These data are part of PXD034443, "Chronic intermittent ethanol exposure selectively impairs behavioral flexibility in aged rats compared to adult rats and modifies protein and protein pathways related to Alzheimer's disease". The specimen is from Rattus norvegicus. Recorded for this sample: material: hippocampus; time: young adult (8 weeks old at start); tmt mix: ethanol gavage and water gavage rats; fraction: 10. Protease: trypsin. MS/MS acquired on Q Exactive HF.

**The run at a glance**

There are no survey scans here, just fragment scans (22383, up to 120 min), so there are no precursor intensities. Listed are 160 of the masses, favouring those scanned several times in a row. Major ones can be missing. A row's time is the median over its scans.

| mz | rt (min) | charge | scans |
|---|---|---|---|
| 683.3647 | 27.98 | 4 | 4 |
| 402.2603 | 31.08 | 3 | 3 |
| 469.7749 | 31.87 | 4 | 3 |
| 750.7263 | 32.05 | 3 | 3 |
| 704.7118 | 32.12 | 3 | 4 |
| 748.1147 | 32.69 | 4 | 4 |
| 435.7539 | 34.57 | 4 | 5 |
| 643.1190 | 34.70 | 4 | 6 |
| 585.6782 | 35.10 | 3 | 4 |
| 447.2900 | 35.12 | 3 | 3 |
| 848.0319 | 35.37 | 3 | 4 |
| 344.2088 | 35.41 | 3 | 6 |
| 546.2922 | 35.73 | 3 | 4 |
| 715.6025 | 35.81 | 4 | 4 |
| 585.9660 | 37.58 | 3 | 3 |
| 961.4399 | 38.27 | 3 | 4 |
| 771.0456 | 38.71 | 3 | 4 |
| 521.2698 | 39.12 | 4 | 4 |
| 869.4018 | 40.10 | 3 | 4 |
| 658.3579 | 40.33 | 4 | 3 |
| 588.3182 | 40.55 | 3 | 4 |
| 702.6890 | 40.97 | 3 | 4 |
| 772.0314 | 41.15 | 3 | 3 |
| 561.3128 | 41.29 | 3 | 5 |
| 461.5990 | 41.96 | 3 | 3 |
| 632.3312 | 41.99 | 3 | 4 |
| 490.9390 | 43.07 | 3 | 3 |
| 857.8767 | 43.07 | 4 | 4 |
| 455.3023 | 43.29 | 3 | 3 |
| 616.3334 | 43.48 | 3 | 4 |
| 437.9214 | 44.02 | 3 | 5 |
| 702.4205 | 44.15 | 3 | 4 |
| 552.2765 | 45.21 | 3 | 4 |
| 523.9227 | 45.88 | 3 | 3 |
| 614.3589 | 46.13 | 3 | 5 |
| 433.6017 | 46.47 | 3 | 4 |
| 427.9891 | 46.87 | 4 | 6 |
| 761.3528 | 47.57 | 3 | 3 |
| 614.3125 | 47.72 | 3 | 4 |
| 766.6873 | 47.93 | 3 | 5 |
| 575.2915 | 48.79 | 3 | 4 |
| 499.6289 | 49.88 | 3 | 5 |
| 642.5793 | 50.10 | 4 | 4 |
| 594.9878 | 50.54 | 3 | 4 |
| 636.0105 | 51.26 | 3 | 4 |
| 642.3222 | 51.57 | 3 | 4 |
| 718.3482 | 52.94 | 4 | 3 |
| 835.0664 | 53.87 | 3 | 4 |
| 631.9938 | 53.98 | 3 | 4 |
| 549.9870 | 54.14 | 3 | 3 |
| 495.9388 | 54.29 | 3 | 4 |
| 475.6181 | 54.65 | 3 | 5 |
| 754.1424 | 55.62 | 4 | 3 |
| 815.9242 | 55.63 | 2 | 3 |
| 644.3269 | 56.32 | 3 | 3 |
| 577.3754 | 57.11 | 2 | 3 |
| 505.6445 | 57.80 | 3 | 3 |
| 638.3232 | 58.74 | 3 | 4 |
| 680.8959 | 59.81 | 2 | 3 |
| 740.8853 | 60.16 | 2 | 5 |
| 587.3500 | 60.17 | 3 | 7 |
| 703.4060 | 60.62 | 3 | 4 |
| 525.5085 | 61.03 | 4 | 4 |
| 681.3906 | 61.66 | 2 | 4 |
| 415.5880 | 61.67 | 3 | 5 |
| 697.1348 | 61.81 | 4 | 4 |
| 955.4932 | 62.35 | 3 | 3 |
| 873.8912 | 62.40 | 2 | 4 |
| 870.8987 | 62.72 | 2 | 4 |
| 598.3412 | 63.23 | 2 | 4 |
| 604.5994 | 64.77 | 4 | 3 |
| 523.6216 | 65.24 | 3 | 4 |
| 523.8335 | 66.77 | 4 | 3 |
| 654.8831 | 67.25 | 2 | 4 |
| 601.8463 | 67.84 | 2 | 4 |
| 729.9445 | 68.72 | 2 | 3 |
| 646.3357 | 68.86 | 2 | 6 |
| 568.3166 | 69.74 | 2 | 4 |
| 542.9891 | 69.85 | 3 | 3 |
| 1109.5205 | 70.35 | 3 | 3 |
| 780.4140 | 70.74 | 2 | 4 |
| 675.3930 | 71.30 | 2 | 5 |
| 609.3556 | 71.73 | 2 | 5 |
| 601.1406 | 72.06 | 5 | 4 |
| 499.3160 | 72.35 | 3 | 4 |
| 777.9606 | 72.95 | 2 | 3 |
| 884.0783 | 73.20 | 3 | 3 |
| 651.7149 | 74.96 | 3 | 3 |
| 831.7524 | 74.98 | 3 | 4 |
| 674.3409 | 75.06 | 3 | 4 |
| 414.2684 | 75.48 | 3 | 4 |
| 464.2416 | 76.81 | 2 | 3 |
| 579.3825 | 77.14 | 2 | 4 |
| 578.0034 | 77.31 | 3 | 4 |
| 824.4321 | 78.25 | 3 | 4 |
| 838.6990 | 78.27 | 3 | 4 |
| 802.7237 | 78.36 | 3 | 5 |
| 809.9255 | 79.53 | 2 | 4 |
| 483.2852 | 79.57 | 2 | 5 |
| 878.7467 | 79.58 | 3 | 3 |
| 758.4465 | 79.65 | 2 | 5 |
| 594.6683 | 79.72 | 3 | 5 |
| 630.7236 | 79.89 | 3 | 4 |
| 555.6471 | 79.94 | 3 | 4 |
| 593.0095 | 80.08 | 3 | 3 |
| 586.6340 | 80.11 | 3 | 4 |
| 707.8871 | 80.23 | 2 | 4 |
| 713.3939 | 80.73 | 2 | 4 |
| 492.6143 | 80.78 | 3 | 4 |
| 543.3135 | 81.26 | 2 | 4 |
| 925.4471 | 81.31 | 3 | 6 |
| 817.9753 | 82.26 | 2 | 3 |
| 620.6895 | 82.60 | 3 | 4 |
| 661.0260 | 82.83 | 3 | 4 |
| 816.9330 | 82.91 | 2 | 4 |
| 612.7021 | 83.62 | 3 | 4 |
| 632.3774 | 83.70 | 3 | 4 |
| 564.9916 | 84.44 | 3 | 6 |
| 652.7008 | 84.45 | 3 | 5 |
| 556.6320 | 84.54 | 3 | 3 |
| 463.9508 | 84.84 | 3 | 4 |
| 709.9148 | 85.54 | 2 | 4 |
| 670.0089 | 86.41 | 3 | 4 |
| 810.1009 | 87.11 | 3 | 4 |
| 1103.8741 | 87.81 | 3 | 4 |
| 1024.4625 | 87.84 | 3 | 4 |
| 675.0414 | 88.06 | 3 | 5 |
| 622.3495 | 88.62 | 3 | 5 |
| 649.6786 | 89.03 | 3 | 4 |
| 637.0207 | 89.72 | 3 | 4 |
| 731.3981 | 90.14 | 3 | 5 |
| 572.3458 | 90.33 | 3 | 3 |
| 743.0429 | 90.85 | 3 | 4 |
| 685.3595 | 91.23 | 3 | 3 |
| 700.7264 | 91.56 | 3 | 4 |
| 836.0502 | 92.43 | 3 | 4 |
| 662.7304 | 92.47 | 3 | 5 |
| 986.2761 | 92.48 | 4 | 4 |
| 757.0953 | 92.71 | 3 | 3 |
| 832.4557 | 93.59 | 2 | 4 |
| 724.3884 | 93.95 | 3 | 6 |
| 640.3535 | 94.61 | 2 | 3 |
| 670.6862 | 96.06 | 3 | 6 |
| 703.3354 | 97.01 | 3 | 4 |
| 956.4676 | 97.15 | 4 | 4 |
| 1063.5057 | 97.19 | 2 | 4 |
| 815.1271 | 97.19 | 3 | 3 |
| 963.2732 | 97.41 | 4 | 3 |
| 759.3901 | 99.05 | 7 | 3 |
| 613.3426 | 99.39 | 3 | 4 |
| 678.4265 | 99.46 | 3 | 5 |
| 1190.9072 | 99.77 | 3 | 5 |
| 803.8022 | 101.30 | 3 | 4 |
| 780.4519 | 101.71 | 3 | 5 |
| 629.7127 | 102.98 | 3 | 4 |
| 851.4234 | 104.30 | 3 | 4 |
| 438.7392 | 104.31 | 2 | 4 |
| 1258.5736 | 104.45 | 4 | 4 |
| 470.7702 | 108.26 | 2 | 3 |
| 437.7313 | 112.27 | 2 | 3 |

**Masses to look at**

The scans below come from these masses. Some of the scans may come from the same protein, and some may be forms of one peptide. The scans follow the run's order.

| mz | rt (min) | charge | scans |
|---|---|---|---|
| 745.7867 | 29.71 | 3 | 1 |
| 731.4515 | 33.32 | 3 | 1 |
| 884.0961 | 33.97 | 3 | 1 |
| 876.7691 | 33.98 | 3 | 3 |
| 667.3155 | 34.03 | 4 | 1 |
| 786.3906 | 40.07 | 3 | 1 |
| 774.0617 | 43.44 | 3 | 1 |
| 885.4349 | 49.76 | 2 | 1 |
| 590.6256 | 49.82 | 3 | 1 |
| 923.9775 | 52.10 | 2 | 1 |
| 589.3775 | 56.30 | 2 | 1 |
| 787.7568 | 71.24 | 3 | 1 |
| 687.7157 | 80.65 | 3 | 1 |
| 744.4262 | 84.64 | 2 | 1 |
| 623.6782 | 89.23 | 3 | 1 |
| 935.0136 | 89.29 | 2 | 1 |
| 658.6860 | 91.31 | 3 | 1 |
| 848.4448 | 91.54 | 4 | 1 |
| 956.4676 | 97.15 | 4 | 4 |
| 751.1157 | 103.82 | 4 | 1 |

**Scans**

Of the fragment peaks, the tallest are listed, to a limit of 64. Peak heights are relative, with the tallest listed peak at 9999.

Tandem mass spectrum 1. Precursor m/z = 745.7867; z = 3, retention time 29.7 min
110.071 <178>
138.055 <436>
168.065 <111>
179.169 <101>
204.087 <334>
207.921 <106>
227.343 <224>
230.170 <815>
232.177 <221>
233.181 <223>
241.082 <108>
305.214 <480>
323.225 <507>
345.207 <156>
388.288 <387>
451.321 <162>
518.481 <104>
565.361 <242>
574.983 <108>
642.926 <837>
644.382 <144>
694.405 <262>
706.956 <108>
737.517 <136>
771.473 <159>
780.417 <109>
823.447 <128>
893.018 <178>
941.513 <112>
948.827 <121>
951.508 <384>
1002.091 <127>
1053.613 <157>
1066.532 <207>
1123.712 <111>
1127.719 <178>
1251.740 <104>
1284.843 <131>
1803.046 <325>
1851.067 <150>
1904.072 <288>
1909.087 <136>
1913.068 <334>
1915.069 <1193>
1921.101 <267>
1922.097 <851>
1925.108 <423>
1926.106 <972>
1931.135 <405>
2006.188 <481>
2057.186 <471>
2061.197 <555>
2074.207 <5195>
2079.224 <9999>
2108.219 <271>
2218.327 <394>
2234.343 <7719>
Candidate sequences: {"(+304.21)-K(+304.21)K(+304.21)DQEENK(+304.21)": "90%"}
Fragment ions: b3++ = 642.926 | tag ion = 305.214 | y5 = 951.508 | y3 = 694.405 | y2 = 565.361 | y6 = 1066.532 | b7++ = 893.018 | y1 = 451.321 | b5++ = 771.473 | b1 = 737.517 | b3 = 1284.843 | y4 = 823.447 | b4++ = 706.956

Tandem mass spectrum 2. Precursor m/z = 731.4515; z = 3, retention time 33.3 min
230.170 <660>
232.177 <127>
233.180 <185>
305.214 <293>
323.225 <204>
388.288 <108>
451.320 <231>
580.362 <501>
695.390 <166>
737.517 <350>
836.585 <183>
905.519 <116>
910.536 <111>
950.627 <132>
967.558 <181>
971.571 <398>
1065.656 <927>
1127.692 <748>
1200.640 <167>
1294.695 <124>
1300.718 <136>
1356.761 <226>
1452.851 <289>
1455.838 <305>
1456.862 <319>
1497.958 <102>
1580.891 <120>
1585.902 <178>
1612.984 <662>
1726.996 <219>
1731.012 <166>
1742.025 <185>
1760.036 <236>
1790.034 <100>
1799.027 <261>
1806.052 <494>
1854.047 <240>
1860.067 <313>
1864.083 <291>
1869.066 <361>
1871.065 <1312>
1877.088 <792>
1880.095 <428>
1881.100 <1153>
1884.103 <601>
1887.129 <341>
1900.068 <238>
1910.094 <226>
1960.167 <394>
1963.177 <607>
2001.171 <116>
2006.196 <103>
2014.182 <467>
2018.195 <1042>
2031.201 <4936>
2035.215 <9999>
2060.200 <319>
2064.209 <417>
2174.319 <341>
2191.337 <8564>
Candidate sequences: {"(+304.21)-K(+304.21)VNDK(+304.21)DEK(+304.21)": "90%"}
Fragment ions: b4 = 1065.656 | y4 = 1127.692 | b6 = 1612.984 | y2 = 580.362 | b1 = 737.517 | y7 = 1455.838 | tag ion = 305.214 | y1 = 451.320 | y6 = 1356.761 | b7 = 1742.025 | b2 = 836.585 | y3 = 695.390 | b3 = 950.627 | b5 = 1497.958

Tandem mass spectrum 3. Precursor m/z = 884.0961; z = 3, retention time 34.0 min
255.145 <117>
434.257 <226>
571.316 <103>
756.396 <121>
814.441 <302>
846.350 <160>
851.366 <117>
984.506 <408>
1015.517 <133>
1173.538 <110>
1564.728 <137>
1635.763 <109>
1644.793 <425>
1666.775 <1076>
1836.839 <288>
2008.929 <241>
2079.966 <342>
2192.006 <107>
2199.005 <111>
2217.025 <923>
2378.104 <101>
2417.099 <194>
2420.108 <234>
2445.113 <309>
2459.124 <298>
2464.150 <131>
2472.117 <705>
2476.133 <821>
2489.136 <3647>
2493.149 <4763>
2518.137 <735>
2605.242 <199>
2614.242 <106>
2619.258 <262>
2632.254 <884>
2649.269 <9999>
Candidate sequences: {"(+304.21)-EHANIDAQSGSQASNPSATVSPR plus a sodium ion in place of a proton (+21.982 Da), site not determined": "40%"}
Fragment ions: y22 = 2217.025 | y17 = 1644.793 | y21 = 2079.966 | y8 = 814.441 | b22-NH3 = 2459.124 | b15 = 1836.839 | y20 = 2008.929 | b1 = 434.257 | b12 = 1564.728 | y10 = 1015.517 | b4 = 756.396 | y2-NH3 = 255.145 | y22-H2O = 2199.005 | b13 = 1635.763 | b2 = 571.316

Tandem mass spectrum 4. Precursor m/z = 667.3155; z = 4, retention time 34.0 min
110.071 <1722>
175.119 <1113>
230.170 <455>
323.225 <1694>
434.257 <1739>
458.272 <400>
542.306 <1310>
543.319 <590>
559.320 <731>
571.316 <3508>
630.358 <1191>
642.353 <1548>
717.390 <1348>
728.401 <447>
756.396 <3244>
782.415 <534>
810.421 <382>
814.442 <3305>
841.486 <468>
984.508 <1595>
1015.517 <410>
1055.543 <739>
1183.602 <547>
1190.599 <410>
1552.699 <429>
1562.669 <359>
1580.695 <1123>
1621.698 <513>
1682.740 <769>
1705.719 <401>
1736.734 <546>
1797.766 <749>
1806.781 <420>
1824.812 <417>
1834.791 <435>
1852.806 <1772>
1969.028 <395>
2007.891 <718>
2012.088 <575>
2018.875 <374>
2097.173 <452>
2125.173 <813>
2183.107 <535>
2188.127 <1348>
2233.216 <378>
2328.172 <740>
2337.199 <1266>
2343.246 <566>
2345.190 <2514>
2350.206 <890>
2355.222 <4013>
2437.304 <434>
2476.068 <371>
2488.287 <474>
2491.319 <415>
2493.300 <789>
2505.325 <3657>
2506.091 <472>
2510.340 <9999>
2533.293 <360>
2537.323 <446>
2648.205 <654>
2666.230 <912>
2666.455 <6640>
Candidate sequences: unknown

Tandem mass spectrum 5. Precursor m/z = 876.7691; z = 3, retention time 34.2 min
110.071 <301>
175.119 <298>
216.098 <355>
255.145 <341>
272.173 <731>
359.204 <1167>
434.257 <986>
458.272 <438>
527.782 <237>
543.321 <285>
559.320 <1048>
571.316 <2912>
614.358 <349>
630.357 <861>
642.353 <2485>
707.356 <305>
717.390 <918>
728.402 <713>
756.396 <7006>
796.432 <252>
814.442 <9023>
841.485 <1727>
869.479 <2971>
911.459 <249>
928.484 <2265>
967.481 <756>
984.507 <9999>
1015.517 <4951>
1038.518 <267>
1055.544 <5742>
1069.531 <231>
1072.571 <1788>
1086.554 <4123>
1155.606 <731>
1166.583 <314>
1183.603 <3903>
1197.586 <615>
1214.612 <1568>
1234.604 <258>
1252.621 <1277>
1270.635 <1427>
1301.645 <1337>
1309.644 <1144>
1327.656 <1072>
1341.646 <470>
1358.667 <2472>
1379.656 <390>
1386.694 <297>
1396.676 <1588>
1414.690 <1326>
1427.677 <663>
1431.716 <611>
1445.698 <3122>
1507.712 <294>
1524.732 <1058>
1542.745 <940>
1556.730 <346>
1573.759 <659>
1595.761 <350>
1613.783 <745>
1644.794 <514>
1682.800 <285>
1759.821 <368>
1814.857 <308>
Candidate sequences: {"(+304.21)-EHANIDAQSGSQASNPSATVSPR": "99%"}
Fragment ions: b6 = 984.507 | y8 = 814.442 | b4 = 756.396 | b7 = 1055.544 | y10 = 1015.517 | y11 = 1086.554 | b8 = 1183.603 | y15 = 1445.698 | b5 = 869.479 | b2 = 571.316 | b3 = 642.353 | y14 = 1358.667 | y9 = 928.484 | a5 = 841.485 | b11-H2O = 1396.676 | y12 = 1214.612 | b9 = 1270.635 | y13 = 1301.645 | b11 = 1414.690 | b9-H2O = 1252.621 | y3 = 359.204 | b10-H2O = 1309.644 | b10 = 1327.656 | b12-H2O = 1524.732 | y5 = 559.320 | b1 = 434.257 | b12 = 1542.745 | y7 = 717.390 | y6 = 630.357 | b6-NH3 = 967.481 | b13 = 1613.783 | y2 = 272.173 | a8 = 1155.606 | a4 = 728.402 | y15-H2O = 1427.677 | y16 = 1573.759 | y12-NH3 = 1197.586 | y17 = 1644.794 | y14-NH3 = 1341.646 | y4 = 458.272 | y18 = 1759.821 | int. QS = 216.098 | b13-H2O = 1595.761 | a3 = 614.358 | y16-NH3 = 1556.730 | y2-NH3 = 255.145 | b8-NH3 = 1166.583 | b15 = 1814.857 | imm. H = 110.071 | y1 = 175.119 | a11 = 1386.694 | a2 = 543.321 | b14-H2O = 1682.800 | b7-NH3 = 1038.518 | y8-H2O = 796.432 | y9-NH3 = 911.459 | y11-NH3 = 1069.531

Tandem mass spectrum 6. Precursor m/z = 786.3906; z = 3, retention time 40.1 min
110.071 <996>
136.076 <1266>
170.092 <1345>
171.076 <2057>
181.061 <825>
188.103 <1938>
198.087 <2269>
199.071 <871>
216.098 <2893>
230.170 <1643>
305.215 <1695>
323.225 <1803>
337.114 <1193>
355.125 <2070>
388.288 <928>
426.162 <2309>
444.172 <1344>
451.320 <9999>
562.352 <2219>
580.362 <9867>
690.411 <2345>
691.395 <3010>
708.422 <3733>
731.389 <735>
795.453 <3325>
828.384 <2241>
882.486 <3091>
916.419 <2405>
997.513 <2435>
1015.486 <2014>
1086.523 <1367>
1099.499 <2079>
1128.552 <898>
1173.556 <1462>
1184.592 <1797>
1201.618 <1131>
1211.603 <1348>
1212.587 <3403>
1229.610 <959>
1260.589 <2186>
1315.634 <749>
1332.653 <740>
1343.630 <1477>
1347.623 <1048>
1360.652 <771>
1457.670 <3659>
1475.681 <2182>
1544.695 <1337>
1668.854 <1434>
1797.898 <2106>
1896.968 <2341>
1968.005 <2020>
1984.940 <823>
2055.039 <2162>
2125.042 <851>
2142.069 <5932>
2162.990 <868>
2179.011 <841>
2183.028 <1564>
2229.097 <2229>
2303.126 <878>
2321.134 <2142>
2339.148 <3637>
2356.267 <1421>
Candidate sequences: {"QSSSAVERPSSLMDSSQEK(+304.21)": "99%"}
Fragment ions: y1 = 451.320 | y2 = 580.362 | y17 = 2142.069 | y3 = 708.422 | b14-H2O = 1457.670 | b12-NH3 = 1212.587 | y4 = 795.453 | y5 = 882.486 | y3-NH3 = 691.395 | b2 = 216.098 | y6 = 997.513 | y3-H2O = 690.411 | y14 = 1896.968 | b2-H2O = 198.087 | b8-NH3 = 828.384 | y18 = 2229.097 | y2-H2O = 562.352 | b14 = 1475.681 | y16 = 2055.039 | y13 = 1797.898 | b11-NH3 = 1099.499 | y15 = 1968.005 | a2 = 188.103 | tag ion = 305.215 | b13-NH3 = 1343.630 | y12 = 1668.854 | b12-H2O = 1211.603 | b5-NH3 = 444.172 | b15-H2O = 1544.695 | a12 = 1201.618 | b12 = 1229.610 | y7 = 1128.552 | b2-NH3 = 199.071 | y17-NH3 = 2125.042 | b13 = 1360.652 | a13 = 1332.653

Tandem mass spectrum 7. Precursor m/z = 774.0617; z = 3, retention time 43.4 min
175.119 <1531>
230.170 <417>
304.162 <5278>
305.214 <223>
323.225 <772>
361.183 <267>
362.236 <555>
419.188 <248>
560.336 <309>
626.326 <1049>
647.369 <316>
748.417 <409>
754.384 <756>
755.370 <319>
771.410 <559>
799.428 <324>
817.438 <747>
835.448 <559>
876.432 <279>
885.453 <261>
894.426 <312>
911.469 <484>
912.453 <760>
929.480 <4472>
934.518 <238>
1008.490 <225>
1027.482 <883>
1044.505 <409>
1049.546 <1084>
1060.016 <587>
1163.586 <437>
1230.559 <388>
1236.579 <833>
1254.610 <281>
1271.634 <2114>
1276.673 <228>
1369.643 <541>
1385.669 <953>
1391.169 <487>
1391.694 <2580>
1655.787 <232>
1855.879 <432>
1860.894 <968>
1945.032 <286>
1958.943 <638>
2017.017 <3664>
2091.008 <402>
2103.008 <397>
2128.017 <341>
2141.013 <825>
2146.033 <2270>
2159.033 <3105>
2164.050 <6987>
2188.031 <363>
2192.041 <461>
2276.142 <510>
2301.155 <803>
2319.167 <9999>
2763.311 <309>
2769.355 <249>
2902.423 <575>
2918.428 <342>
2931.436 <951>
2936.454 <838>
Candidate sequences: {"(+304.21)-GPTSTSVDNIDGTPVRDER": "99%"}
Fragment ions: y2 = 304.162 | y8 = 929.480 | b17 = 2017.017 | b11 = 1391.694 | y11 = 1271.634 | y1 = 175.119 | b8 = 1049.546 | y9-NH3 = 1027.482 | y8-NH3 = 912.453 | y6-NH3 = 754.384 | b6-H2O = 817.438 | y18 = 1958.943 | b6 = 835.448 | y6 = 771.410 | b1 = 362.236 | y12-NH3 = 1369.643 | y8-H2O = 911.469 | b9 = 1163.586 | y9 = 1044.505 | b5 = 748.417 | b4 = 647.369 | b3 = 560.336 | y11-NH3 = 1254.610 | y3 = 419.188 | b7 = 934.518 | y15-H2O = 1655.787 | b10 = 1276.673 | tag ion = 305.214

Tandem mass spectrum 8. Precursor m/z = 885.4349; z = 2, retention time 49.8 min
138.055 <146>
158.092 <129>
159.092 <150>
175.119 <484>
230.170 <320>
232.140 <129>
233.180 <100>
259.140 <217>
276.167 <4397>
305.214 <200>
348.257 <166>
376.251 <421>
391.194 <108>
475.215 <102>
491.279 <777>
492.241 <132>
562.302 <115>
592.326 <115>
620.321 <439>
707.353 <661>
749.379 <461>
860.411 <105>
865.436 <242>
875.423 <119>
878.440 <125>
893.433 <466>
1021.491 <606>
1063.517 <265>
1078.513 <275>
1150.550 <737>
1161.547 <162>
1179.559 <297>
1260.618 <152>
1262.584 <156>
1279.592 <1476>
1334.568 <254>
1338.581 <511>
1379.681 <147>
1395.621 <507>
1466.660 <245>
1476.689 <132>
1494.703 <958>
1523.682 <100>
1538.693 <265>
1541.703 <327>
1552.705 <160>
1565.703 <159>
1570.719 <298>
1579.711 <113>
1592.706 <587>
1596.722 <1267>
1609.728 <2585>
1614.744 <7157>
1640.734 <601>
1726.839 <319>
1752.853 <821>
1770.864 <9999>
Candidate sequences: {"(+304.21)-ADESWQGTVTDTR": "99%"}
Fragment ions: y2 = 276.167 | y11 = 1279.592 | b11 = 1494.703 | b2 = 491.279 | y10 = 1150.550 | b4 = 707.353 | b6 = 1021.491 | y1 = 175.119 | b5 = 893.433 | y7 = 749.379 | b3 = 620.321 | b1 = 376.251 | b8 = 1179.559 | b7 = 1078.513 | y9 = 1063.517 | a5 = 865.436 | y2-NH3 = 259.140 | tag ion = 305.214 | a1 = 348.257 | b8-H2O = 1161.547 | b9-H2O = 1260.618 | imm. W = 159.092 | b10 = 1379.681 | y4 = 492.241 | b11-H2O = 1476.689 | y1-NH3 = 158.092 | b5-H2O = 875.423 | a3 = 592.326 | y3 = 391.194 | y8-NH3 = 860.411 | y4-NH3 = 475.215

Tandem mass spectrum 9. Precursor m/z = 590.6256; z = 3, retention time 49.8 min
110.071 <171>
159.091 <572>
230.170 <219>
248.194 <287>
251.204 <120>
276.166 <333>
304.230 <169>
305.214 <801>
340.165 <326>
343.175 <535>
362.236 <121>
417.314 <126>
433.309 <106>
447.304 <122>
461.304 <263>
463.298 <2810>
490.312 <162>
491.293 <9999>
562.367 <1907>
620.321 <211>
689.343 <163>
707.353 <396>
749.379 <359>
The same neutral mass as scan 8, in a different charge state and at about the same time. Shared peaks include that scan's b3, b4, y2 and y7.
Candidate sequences: {"(+304.21)-ADESWQGTVTDTR": "90%"}
Fragment ions: tag ion = 305.214 | imm. W = 159.091 | b4 = 707.353 | y7 = 749.379 | y2 = 276.166 | b3 = 620.321 | b4-H2O = 689.343

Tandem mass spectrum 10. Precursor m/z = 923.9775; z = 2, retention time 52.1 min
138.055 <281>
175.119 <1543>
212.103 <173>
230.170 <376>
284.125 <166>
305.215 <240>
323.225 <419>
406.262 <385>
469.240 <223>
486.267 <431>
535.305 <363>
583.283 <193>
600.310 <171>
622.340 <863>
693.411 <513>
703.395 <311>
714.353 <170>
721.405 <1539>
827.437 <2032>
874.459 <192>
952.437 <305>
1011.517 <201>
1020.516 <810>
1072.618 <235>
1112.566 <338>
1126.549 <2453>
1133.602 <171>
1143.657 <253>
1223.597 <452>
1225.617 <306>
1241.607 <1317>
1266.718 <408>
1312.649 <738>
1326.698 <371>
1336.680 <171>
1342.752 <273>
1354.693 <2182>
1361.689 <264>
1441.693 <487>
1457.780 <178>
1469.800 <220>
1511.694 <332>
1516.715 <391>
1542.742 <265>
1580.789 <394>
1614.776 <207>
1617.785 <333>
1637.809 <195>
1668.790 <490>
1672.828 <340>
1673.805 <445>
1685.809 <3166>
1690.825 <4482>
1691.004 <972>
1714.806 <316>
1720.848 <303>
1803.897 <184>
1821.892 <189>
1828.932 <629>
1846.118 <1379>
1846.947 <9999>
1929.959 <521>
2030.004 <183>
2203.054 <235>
Candidate sequences: {"(+304.21)-TESVPSDINNPVDR": "99%"}
Fragment ions: precursor = 1846.947 | y10 = 1126.549 | y7 = 827.437 | y1 = 175.119 | b4 = 721.405 | b3 = 622.340 | b7 = 1020.516 | y12 = 1312.649 | a4 = 693.411 | y13 = 1441.693 | y4 = 486.267 | b1 = 406.262 | b2 = 535.305 | b13 = 1672.828 | b4-H2O = 703.395 | y11 = 1225.617 | b10 = 1361.689 | tag ion = 305.215 | y4-NH3 = 469.240 | y5-NH3 = 583.283 | b8 = 1133.602 | y5 = 600.310 | y6 = 714.353

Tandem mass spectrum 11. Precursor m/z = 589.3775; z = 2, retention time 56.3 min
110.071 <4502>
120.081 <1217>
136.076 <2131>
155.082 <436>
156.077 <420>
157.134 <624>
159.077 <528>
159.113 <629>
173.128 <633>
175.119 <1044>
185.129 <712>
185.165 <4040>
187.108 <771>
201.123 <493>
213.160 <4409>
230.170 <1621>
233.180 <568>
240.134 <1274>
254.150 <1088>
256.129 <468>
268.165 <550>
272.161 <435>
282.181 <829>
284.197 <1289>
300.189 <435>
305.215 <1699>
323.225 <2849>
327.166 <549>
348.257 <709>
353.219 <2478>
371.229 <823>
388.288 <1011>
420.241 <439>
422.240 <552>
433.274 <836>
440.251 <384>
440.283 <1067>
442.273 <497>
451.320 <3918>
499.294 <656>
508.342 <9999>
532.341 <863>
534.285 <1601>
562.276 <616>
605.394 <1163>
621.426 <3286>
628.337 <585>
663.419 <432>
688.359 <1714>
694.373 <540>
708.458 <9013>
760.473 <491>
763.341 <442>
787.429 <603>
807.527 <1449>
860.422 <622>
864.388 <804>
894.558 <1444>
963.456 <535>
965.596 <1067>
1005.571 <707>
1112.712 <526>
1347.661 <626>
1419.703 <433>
Candidate sequences: {"VLASVSLGK(+304.21)": "99%"}
Fragment ions: y2 = 508.342 | y4 = 708.458 | b2 = 213.160 | a2 = 185.165 | y1 = 451.320 | y3 = 621.426 | b4-H2O = 353.219 | tag ion = 305.215 | y5 = 807.527 | y6 = 894.558 | b3 = 284.197 | int. LAS-H2O = 254.150 | y7 = 965.596 | int. VSL-H2O = 282.181 | b4 = 371.229 | int. SV = 187.108 | int. LA = 185.129 | int. SL-CO = 173.128 | int. SV-CO = 159.113 | int. LA-CO = 157.134 | int. AS = 159.077 | int. SL = 201.123 | int. VSL = 300.189 | int. LAS = 272.161

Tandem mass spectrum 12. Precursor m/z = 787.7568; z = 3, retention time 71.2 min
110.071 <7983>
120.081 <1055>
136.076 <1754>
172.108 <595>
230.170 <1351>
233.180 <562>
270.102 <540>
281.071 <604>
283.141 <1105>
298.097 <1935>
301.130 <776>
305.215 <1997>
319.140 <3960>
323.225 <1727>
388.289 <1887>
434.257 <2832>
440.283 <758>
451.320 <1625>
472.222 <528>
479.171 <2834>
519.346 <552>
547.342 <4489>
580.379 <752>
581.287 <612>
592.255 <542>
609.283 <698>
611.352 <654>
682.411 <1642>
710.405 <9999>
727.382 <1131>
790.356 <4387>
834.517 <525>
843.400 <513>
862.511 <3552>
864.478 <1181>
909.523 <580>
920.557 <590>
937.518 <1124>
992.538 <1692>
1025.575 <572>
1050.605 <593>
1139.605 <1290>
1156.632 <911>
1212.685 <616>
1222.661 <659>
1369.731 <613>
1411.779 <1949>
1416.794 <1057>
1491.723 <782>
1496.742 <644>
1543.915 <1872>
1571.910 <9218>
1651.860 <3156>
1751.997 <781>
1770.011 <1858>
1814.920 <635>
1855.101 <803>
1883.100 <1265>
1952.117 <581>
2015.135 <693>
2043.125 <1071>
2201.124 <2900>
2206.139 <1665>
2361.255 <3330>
Candidate sequences: {"(+304.21)-ELYPGQFK(+304.21)PTIC(+57.02)HY": "99%"}
Fragment ions: b3 = 710.405 | b8 = 1571.910 | imm. H = 110.071 | b2 = 547.342 | y6 = 790.356 | y2 = 319.140 | int. PGQFK(+304.21) = 862.511 | precursor = 2361.255 | y11 = 1651.860 | y3 = 479.171 | b1 = 434.257 | tag ion = 305.215 | int. C(+57.02)H = 298.097 | a8 = 1543.915 | b10 = 1770.011 | imm. Y = 136.076 | b6 = 992.538 | a3 = 682.411 | b7 = 1139.605 | b11 = 1883.100 | b5 = 864.478 | int. PGQ = 283.141 | b12 = 2043.125 | imm. F = 120.081 | a11 = 1855.101 | b10-H2O = 1751.997 | y2-H2O = 301.130 | int. FK(+304.21) = 580.379 | int. PTIC(+57.02)H = 609.283 | a12 = 2015.135 | y7 = 1222.661 | y12 = 1814.920 | y8 = 1369.731 | a2 = 519.346 | y4 = 592.255 | int. C(+57.02)H-CO = 270.102 | int. PTIC(+57.02) = 472.222

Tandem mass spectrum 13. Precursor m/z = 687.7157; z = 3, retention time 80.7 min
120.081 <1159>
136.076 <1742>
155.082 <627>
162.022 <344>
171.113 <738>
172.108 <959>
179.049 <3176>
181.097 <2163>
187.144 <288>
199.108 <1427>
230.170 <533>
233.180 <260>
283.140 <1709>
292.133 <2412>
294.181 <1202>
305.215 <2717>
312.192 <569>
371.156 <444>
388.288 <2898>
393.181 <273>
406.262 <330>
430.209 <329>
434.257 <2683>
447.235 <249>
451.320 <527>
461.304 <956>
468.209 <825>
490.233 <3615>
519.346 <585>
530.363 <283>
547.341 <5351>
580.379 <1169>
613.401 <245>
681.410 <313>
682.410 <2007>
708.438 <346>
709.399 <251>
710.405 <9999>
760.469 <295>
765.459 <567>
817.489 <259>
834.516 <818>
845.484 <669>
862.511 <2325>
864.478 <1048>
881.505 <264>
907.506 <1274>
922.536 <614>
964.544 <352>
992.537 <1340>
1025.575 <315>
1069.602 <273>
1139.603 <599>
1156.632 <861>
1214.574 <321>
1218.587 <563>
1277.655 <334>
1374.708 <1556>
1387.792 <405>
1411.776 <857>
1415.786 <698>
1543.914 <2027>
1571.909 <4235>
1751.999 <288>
Compared with scan 12, the neutral mass is about 300.12 Da lighter. Recurring here: that scan's b1, b2, b3, b5, b6, b7 and b8. Moved by the same mass: that scan's y3 to 179.049 (y1 here), y4 to 292.133 (y2 here), y6 to 490.233 (y4 here), y7 to 922.536 (y5 here), y8 to 1069.602 (y6 here).
Candidate sequences: {"(+304.21)-ELYPGQFK(+304.21)PTIC(+57.02)": "99%"}
Fragment ions: b3 = 710.405 | b2 = 547.341 | b8 = 1571.909 | y4 = 490.233 | y1 = 179.049 | tag ion = 305.215 | b1 = 434.257 | y2 = 292.133 | int. PGQFK(+304.21) = 862.511 | int. PT-H2O = 181.097 | a8 = 1543.914 | a3 = 682.410 | imm. Y = 136.076 | int. PGQ = 283.140 | int. PT = 199.108 | b6 = 992.537 | int. PTI-H2O = 294.181 | int. FK(+304.21) = 580.379 | imm. F = 120.081 | b5 = 864.478 | int. PT-CO = 171.113 | int. PG = 155.082 | y5 = 922.536 | b7 = 1139.603 | a2 = 519.346 | int. PTI = 312.192 | int. GQFK(+304.21) = 765.459 | a6 = 964.544 | int. QFK(+304.21) = 708.438 | a1 = 406.262 | int. PGQF = 430.209 | b10-H2O = 1751.999 | int. K(+304.21)P = 530.363 | y3 = 393.181 | y6 = 1069.602

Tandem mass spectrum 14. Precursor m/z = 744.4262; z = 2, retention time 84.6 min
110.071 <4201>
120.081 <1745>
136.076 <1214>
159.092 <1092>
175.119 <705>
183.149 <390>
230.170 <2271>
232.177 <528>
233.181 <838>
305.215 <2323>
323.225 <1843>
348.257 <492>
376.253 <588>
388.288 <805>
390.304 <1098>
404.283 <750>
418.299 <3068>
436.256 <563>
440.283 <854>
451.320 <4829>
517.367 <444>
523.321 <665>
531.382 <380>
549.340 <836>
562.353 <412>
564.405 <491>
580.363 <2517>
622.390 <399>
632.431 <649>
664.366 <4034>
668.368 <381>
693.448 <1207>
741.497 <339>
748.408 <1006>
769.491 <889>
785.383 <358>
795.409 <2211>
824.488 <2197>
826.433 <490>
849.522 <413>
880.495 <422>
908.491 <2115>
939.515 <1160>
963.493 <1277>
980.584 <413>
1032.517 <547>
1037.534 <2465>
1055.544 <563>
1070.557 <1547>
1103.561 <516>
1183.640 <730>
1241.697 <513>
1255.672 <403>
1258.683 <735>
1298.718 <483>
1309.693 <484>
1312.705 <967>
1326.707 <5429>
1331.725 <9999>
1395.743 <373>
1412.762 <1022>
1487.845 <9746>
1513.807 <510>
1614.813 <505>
Candidate sequences: {"(+304.21)-LMDMLEK(+304.21)": "99%"}
Fragment ions: precursor = 1487.845 | y1 = 451.320 | b3 = 664.366 | b1 = 418.299 | y2 = 580.363 | b6 = 1037.534 | tag ion = 305.215 | b4 = 795.409 | y4 = 824.488 | b5 = 908.491 | y6 = 1070.557 | y3 = 693.448 | y5 = 939.515 | a1 = 390.304 | b2 = 549.340 | a5 = 880.495 | y2-H2O = 562.353

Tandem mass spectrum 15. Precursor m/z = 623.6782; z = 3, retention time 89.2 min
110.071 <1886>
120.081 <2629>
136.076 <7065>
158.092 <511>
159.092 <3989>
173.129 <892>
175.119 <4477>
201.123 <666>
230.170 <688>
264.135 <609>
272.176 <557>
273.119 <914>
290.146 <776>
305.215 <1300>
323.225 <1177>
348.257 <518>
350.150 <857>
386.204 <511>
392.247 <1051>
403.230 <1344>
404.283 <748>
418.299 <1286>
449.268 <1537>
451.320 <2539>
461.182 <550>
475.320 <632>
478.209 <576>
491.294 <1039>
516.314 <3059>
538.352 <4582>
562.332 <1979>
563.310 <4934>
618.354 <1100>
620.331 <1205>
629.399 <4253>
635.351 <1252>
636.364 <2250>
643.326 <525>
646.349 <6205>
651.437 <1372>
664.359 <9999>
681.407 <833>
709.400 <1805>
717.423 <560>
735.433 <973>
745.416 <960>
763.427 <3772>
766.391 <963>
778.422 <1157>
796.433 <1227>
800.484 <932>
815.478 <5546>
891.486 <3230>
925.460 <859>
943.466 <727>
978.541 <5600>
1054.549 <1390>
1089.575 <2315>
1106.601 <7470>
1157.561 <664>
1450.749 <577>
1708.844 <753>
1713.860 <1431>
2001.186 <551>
Candidate sequences: {"(+304.21)-SGNTVQYWLLLDR": "99%"}
Fragment ions: b4 = 664.359 | y8 = 1106.601 | imm. Y = 136.076 | b4-H2O = 646.349 | y7 = 978.541 | y6 = 815.478 | b3 = 563.310 | y1 = 175.119 | y5 = 629.399 | imm. W = 159.092 | b5 = 763.427 | b6 = 891.486 | y4 = 516.314 | y8-NH3 = 1089.575 | a4 = 636.364 | b2 = 449.268 | b7 = 1054.549 | y3 = 403.230 | tag ion = 305.215 | b1 = 392.247 | a5 = 735.433 | b5-H2O = 745.416 | y2-NH3 = 273.119 | int. TV-CO = 173.129 | int. YW = 350.150 | y2 = 290.146 | int. TV = 201.123 | int. QYW = 478.209 | y3-NH3 = 386.204 | y1-NH3 = 158.092

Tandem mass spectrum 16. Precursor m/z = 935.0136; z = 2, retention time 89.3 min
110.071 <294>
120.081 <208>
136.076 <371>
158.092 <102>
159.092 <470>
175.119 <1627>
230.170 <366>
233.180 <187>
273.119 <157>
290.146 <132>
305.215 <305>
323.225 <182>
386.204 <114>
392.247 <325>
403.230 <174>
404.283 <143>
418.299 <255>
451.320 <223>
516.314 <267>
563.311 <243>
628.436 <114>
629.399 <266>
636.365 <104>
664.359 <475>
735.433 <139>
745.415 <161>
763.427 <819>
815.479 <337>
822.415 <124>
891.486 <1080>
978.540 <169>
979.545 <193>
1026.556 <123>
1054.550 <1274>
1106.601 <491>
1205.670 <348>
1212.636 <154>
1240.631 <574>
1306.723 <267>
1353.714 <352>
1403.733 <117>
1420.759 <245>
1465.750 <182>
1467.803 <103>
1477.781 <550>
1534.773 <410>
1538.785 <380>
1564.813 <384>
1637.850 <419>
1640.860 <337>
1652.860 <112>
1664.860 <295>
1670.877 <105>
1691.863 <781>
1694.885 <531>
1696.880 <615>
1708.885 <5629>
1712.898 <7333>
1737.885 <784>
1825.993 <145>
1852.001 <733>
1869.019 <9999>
Same neutral mass as scan 15, at another charge and at about the same time. The peaks in common include that scan's y1, y2, y3, y4, y5, y6, y7 and y8.
Candidate sequences: {"(+304.21)-SGNTVQYWLLLDR": "99%"}
Fragment ions: precursor = 1869.019 | y1 = 175.119 | b7 = 1054.550 | b6 = 891.486 | b5 = 763.427 | b8 = 1240.631 | y12 = 1477.781 | y8 = 1106.601 | b4 = 664.359 | imm. W = 159.092 | imm. Y = 136.076 | b9 = 1353.714 | y9 = 1205.670 | y6 = 815.479 | b1 = 392.247 | tag ion = 305.215 | y4 = 516.314 | y10 = 1306.723 | y5 = 629.399 | y11 = 1420.759 | b3 = 563.311 | y7 13C = 979.545 | y3 = 403.230 | y7 = 978.540 | b5-H2O = 745.415 | y2-NH3 = 273.119 | a8 = 1212.636 | a5 = 735.433 | y2 = 290.146 | a7 = 1026.556 | y11-NH3 = 1403.733 | y3-NH3 = 386.204 | a4 = 636.365 | y1-NH3 = 158.092

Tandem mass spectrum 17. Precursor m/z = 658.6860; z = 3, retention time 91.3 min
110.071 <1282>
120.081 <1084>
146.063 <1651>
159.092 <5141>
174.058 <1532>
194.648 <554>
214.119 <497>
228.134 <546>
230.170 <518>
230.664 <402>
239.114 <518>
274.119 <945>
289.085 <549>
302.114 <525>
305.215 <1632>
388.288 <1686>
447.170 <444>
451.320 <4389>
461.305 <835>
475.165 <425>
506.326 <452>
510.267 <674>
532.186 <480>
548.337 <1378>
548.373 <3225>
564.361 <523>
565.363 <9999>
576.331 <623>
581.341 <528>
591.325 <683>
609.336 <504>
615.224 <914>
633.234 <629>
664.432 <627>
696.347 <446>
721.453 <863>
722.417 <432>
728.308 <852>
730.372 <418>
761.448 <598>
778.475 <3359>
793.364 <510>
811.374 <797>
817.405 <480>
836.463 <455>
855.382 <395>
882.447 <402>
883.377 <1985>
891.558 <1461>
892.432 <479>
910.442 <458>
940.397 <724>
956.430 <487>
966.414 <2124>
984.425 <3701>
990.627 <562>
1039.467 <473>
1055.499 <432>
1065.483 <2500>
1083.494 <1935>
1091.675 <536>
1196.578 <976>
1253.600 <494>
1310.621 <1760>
Candidate sequences: {"(+42.01)-MDWGTLHTVIGGVNK(+304.21)": "99%"}
Fragment ions: y2 = 565.363 | imm. W = 159.092 | y1 = 451.320 | b8 = 984.425 | y5 = 778.475 | b9-H2O = 1065.483 | b8-H2O = 966.414 | b7 = 883.377 | b9 = 1083.494 | b12 = 1310.621 | a1 = 146.063 | tag ion = 305.215 | b1 = 174.058 | y6 = 891.558 | y2-NH3 = 548.337 | imm. H = 110.071 | b10 = 1196.578 | int. DW-CO = 274.119 | b5-H2O = 615.224 | y4 = 721.453 | b6-H2O = 728.308 | b5 = 633.234 | y3 = 664.432 | y5-NH3 = 761.448 | y7 = 990.627 | b2 = 289.085 | int. IGG = 228.134 | y8 = 1091.675 | int. DW = 302.114 | int. HT = 239.114 | int. VN = 214.119 | b11 = 1253.600 | a8 = 956.430 | b4 = 532.186 | b13-H2O++ = 696.347 | a3 = 447.170 | a9 = 1055.499 | b3 = 475.165 | a7 = 855.382

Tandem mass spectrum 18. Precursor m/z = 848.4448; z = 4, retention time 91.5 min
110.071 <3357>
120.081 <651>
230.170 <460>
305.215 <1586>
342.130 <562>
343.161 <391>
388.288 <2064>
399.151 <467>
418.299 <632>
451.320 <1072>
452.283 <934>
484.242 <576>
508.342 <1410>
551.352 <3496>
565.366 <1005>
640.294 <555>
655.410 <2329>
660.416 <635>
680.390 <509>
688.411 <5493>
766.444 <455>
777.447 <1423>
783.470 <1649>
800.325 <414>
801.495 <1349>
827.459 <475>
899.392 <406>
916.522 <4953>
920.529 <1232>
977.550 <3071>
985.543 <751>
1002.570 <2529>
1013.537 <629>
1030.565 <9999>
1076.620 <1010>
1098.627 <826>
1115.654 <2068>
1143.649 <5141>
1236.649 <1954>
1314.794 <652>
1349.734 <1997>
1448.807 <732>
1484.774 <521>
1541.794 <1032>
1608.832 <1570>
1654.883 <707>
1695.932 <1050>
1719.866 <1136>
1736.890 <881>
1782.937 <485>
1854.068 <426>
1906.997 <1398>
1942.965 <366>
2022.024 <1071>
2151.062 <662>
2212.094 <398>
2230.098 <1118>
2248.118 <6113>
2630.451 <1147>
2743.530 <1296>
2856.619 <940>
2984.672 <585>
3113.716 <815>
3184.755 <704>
Candidate sequences: {"(+304.21)-FVHLDNLPEDGLQC(+57.02)VLC(+57.02)VGHQFGK(+304.21)": "99%"}
Fragment ions: b6 = 1030.565 | y17 = 2248.118 | b3 = 688.411 | b7 = 1143.649 | b5 = 916.522 | b2 = 551.352 | imm. H = 110.071 | y6 = 977.550 | a6 = 1002.570 | y3 = 655.410 | a7 = 1115.654 | y9 = 1349.734 | y8 = 1236.649 | y4 = 783.470 | tag ion = 305.215 | y11 = 1608.832 | y2 = 508.342 | y14 = 1906.997 | b4 = 801.495 | y5 = 920.529 | y12-NH3 = 1719.866 | y17-H2O = 2230.098 | y1 = 451.320 | y15 = 2022.024 | b11 = 1541.794 | y7 = 1076.620 | b1 = 452.283 | y12 = 1736.890 | y10 = 1448.807 | b12 = 1654.883 | y16 = 2151.062 | imm. F = 120.081 | a3 = 660.416 | b6-NH3 = 1013.537 | int. PED = 342.130 | int. PEDGLQ = 640.294 | b10 = 1484.774 | b13 = 1782.937 | int. PEDG = 399.151 | y4-NH3 = 766.444 | int. LDN = 343.161 | b14 = 1942.965

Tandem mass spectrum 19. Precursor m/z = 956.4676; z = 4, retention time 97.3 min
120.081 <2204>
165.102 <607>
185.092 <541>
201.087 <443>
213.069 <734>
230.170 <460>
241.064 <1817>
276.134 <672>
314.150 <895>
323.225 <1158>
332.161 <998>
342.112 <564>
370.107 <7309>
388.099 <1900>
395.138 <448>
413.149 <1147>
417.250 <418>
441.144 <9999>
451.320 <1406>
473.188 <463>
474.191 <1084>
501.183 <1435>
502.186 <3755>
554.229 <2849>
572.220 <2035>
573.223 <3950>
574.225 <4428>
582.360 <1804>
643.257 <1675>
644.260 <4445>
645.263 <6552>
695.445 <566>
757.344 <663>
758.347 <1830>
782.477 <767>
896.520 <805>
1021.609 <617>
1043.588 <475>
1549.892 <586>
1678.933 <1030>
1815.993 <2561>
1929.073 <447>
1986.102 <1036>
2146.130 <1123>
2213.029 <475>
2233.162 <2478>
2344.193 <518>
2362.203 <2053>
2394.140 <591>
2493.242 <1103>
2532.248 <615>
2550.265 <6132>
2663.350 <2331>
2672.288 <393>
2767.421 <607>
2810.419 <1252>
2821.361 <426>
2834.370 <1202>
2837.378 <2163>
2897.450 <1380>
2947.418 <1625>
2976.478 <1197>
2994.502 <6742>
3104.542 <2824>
Candidate sequences: no reliable match

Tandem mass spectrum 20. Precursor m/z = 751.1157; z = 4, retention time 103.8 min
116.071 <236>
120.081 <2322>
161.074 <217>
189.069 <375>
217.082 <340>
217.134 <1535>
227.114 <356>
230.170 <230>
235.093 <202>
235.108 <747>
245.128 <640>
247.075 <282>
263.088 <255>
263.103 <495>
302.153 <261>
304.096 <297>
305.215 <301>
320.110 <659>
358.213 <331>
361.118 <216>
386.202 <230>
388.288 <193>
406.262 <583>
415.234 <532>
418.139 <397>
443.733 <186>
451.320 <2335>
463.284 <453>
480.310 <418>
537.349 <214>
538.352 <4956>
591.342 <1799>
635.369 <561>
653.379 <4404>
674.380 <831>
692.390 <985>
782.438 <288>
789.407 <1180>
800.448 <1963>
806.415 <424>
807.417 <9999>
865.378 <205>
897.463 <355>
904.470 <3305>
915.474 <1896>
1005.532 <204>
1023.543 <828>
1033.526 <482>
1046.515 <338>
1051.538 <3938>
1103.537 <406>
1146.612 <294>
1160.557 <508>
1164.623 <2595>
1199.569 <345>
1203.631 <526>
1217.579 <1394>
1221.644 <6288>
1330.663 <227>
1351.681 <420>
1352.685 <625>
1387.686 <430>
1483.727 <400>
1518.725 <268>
Candidate sequences: {"(+304.21)-TGQTDPFLGMMMGLGGGMDFDSK(+304.21)": "99%"}
Fragment ions: b5 = 807.417 | b9 = 1221.644 | y2 = 538.352 | y3 = 653.379 | b7 = 1051.538 | b6 = 904.470 | b8 = 1164.623 | y1 = 451.320 | imm. F = 120.081 | y4 = 800.448 | y5 = 915.474 | b3 = 591.342 | int. PF-CO = 217.134 | y9 = 1217.579 | b5-H2O = 789.407 | b4 = 692.390 | b4-H2O = 674.380 | a7 = 1023.543 | int. DF-CO = 235.108 | int. GMM = 320.110 | int. PF = 245.128 | b10 = 1352.685 | b1 = 406.262 | y3-H2O = 635.369 | int. PFLG = 415.234 | b9-H2O = 1203.631 | y8 = 1160.557 | int. DF = 263.103 | b7-H2O = 1033.526 | b2 = 463.284 | y11 = 1387.686 | y7 = 1103.537 | b11 = 1483.727 | int. GM = 189.069 | y5-H2O = 897.463 | y9-H2O = 1199.569 | int. TD = 217.082 | y6 = 1046.515 | int. PFL = 358.213 | tag ion = 305.215 | int. GMD = 304.096 | b8-H2O = 1146.612 | y4-H2O = 782.438 | int. MD = 247.075 | y12 = 1518.725 | int. LGM = 302.153 | int. MM = 263.088 | y10 = 1330.663 | int. GM-CO = 161.074 | int. GGMD = 361.118 | int. MM-CO = 235.093

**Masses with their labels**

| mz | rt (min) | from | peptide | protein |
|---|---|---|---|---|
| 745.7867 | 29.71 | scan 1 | (+304.21)-K(+304.21)K(+304.21)DQEENK(+304.21) | Daam1 |
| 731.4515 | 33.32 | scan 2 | (+304.21)-K(+304.21)VNDK(+304.21)DEK(+304.21) | Srrt |
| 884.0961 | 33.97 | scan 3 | (+304.21)-EHANIDAQSGSQASNPSATVSPR and a sodium ion in place of a proton (+21.982 Da), position not fixed by the fragments (only a guess) | Sirt2, if the peptide is right |
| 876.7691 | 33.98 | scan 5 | (+304.21)-EHANIDAQSGSQASNPSATVSPR | Sirt2 |
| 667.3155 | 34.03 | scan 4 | unlabelled | - |
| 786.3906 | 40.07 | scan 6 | QSSSAVERPSSLMDSSQEK(+304.21) | Rprd2 |
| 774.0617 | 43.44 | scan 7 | (+304.21)-GPTSTSVDNIDGTPVRDER | Rprd2 |
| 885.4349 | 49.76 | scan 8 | (+304.21)-ADESWQGTVTDTR | Clstn3 |
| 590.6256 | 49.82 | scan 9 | (+304.21)-ADESWQGTVTDTR | Clstn3 |
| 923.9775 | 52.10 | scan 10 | (+304.21)-TESVPSDINNPVDR | Ksr1 |
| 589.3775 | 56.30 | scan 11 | VLASVSLGK(+304.21) | Ksr1 |
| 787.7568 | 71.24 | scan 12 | (+304.21)-ELYPGQFK(+304.21)PTIC(+57.02)HY | Sirt2 |
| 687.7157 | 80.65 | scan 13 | (+304.21)-ELYPGQFK(+304.21)PTIC(+57.02) | Sirt2 |
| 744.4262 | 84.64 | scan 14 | (+304.21)-LMDMLEK(+304.21) | Ksr1 |
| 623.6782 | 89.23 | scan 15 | (+304.21)-SGNTVQYWLLLDR | Daam1 |
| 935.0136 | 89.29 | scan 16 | (+304.21)-SGNTVQYWLLLDR | Daam1 |
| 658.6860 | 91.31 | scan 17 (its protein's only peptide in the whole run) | (+42.01)-MDWGTLHTVIGGVNK(+304.21) | Gjb6 (rests on one peptide) |
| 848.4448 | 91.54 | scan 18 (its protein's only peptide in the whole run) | (+304.21)-FVHLDNLPEDGLQC(+57.02)VLC(+57.02)VGHQFGK(+304.21) | Zfp638 (rests on one peptide) |
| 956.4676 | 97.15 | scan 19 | unlabelled | - |
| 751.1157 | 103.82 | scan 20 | (+304.21)-TGQTDPFLGMMMGLGGGMDFDSK(+304.21) | Sirt2 |

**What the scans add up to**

- Scans 1, 15 and 16: 2 peptides of Disheveled-associated activator of morphogenesis 1 (Daam1, A0A8I6GM04). These scans cover residues 90-97 and 395-407 of its 1078 residues.
- Scans 5, 12, 13 and 20: 4 peptides of NAD-dependent protein deacetylase sirtuin-2 (Sirt2, Q5RJQ4). These scans cover residues 100-113, 253-275 and 310-332 of its 350 residues. Scan 3 may belong here too.
- Scans 6 and 7: 2 peptides of Regulation of nuclear pre-mRNA domain containing 2 (Rprd2, A0A0G2JTD1). These scans cover residues 712-730 and 803-821 of its 1481 residues.
- Scans 10, 11 and 14: 3 peptides of Kinase suppressor of ras 1 (Ksr1, A0A8I6AAT0). These scans cover residues 392-405, 807-815 and 838-844 of its 915 residues.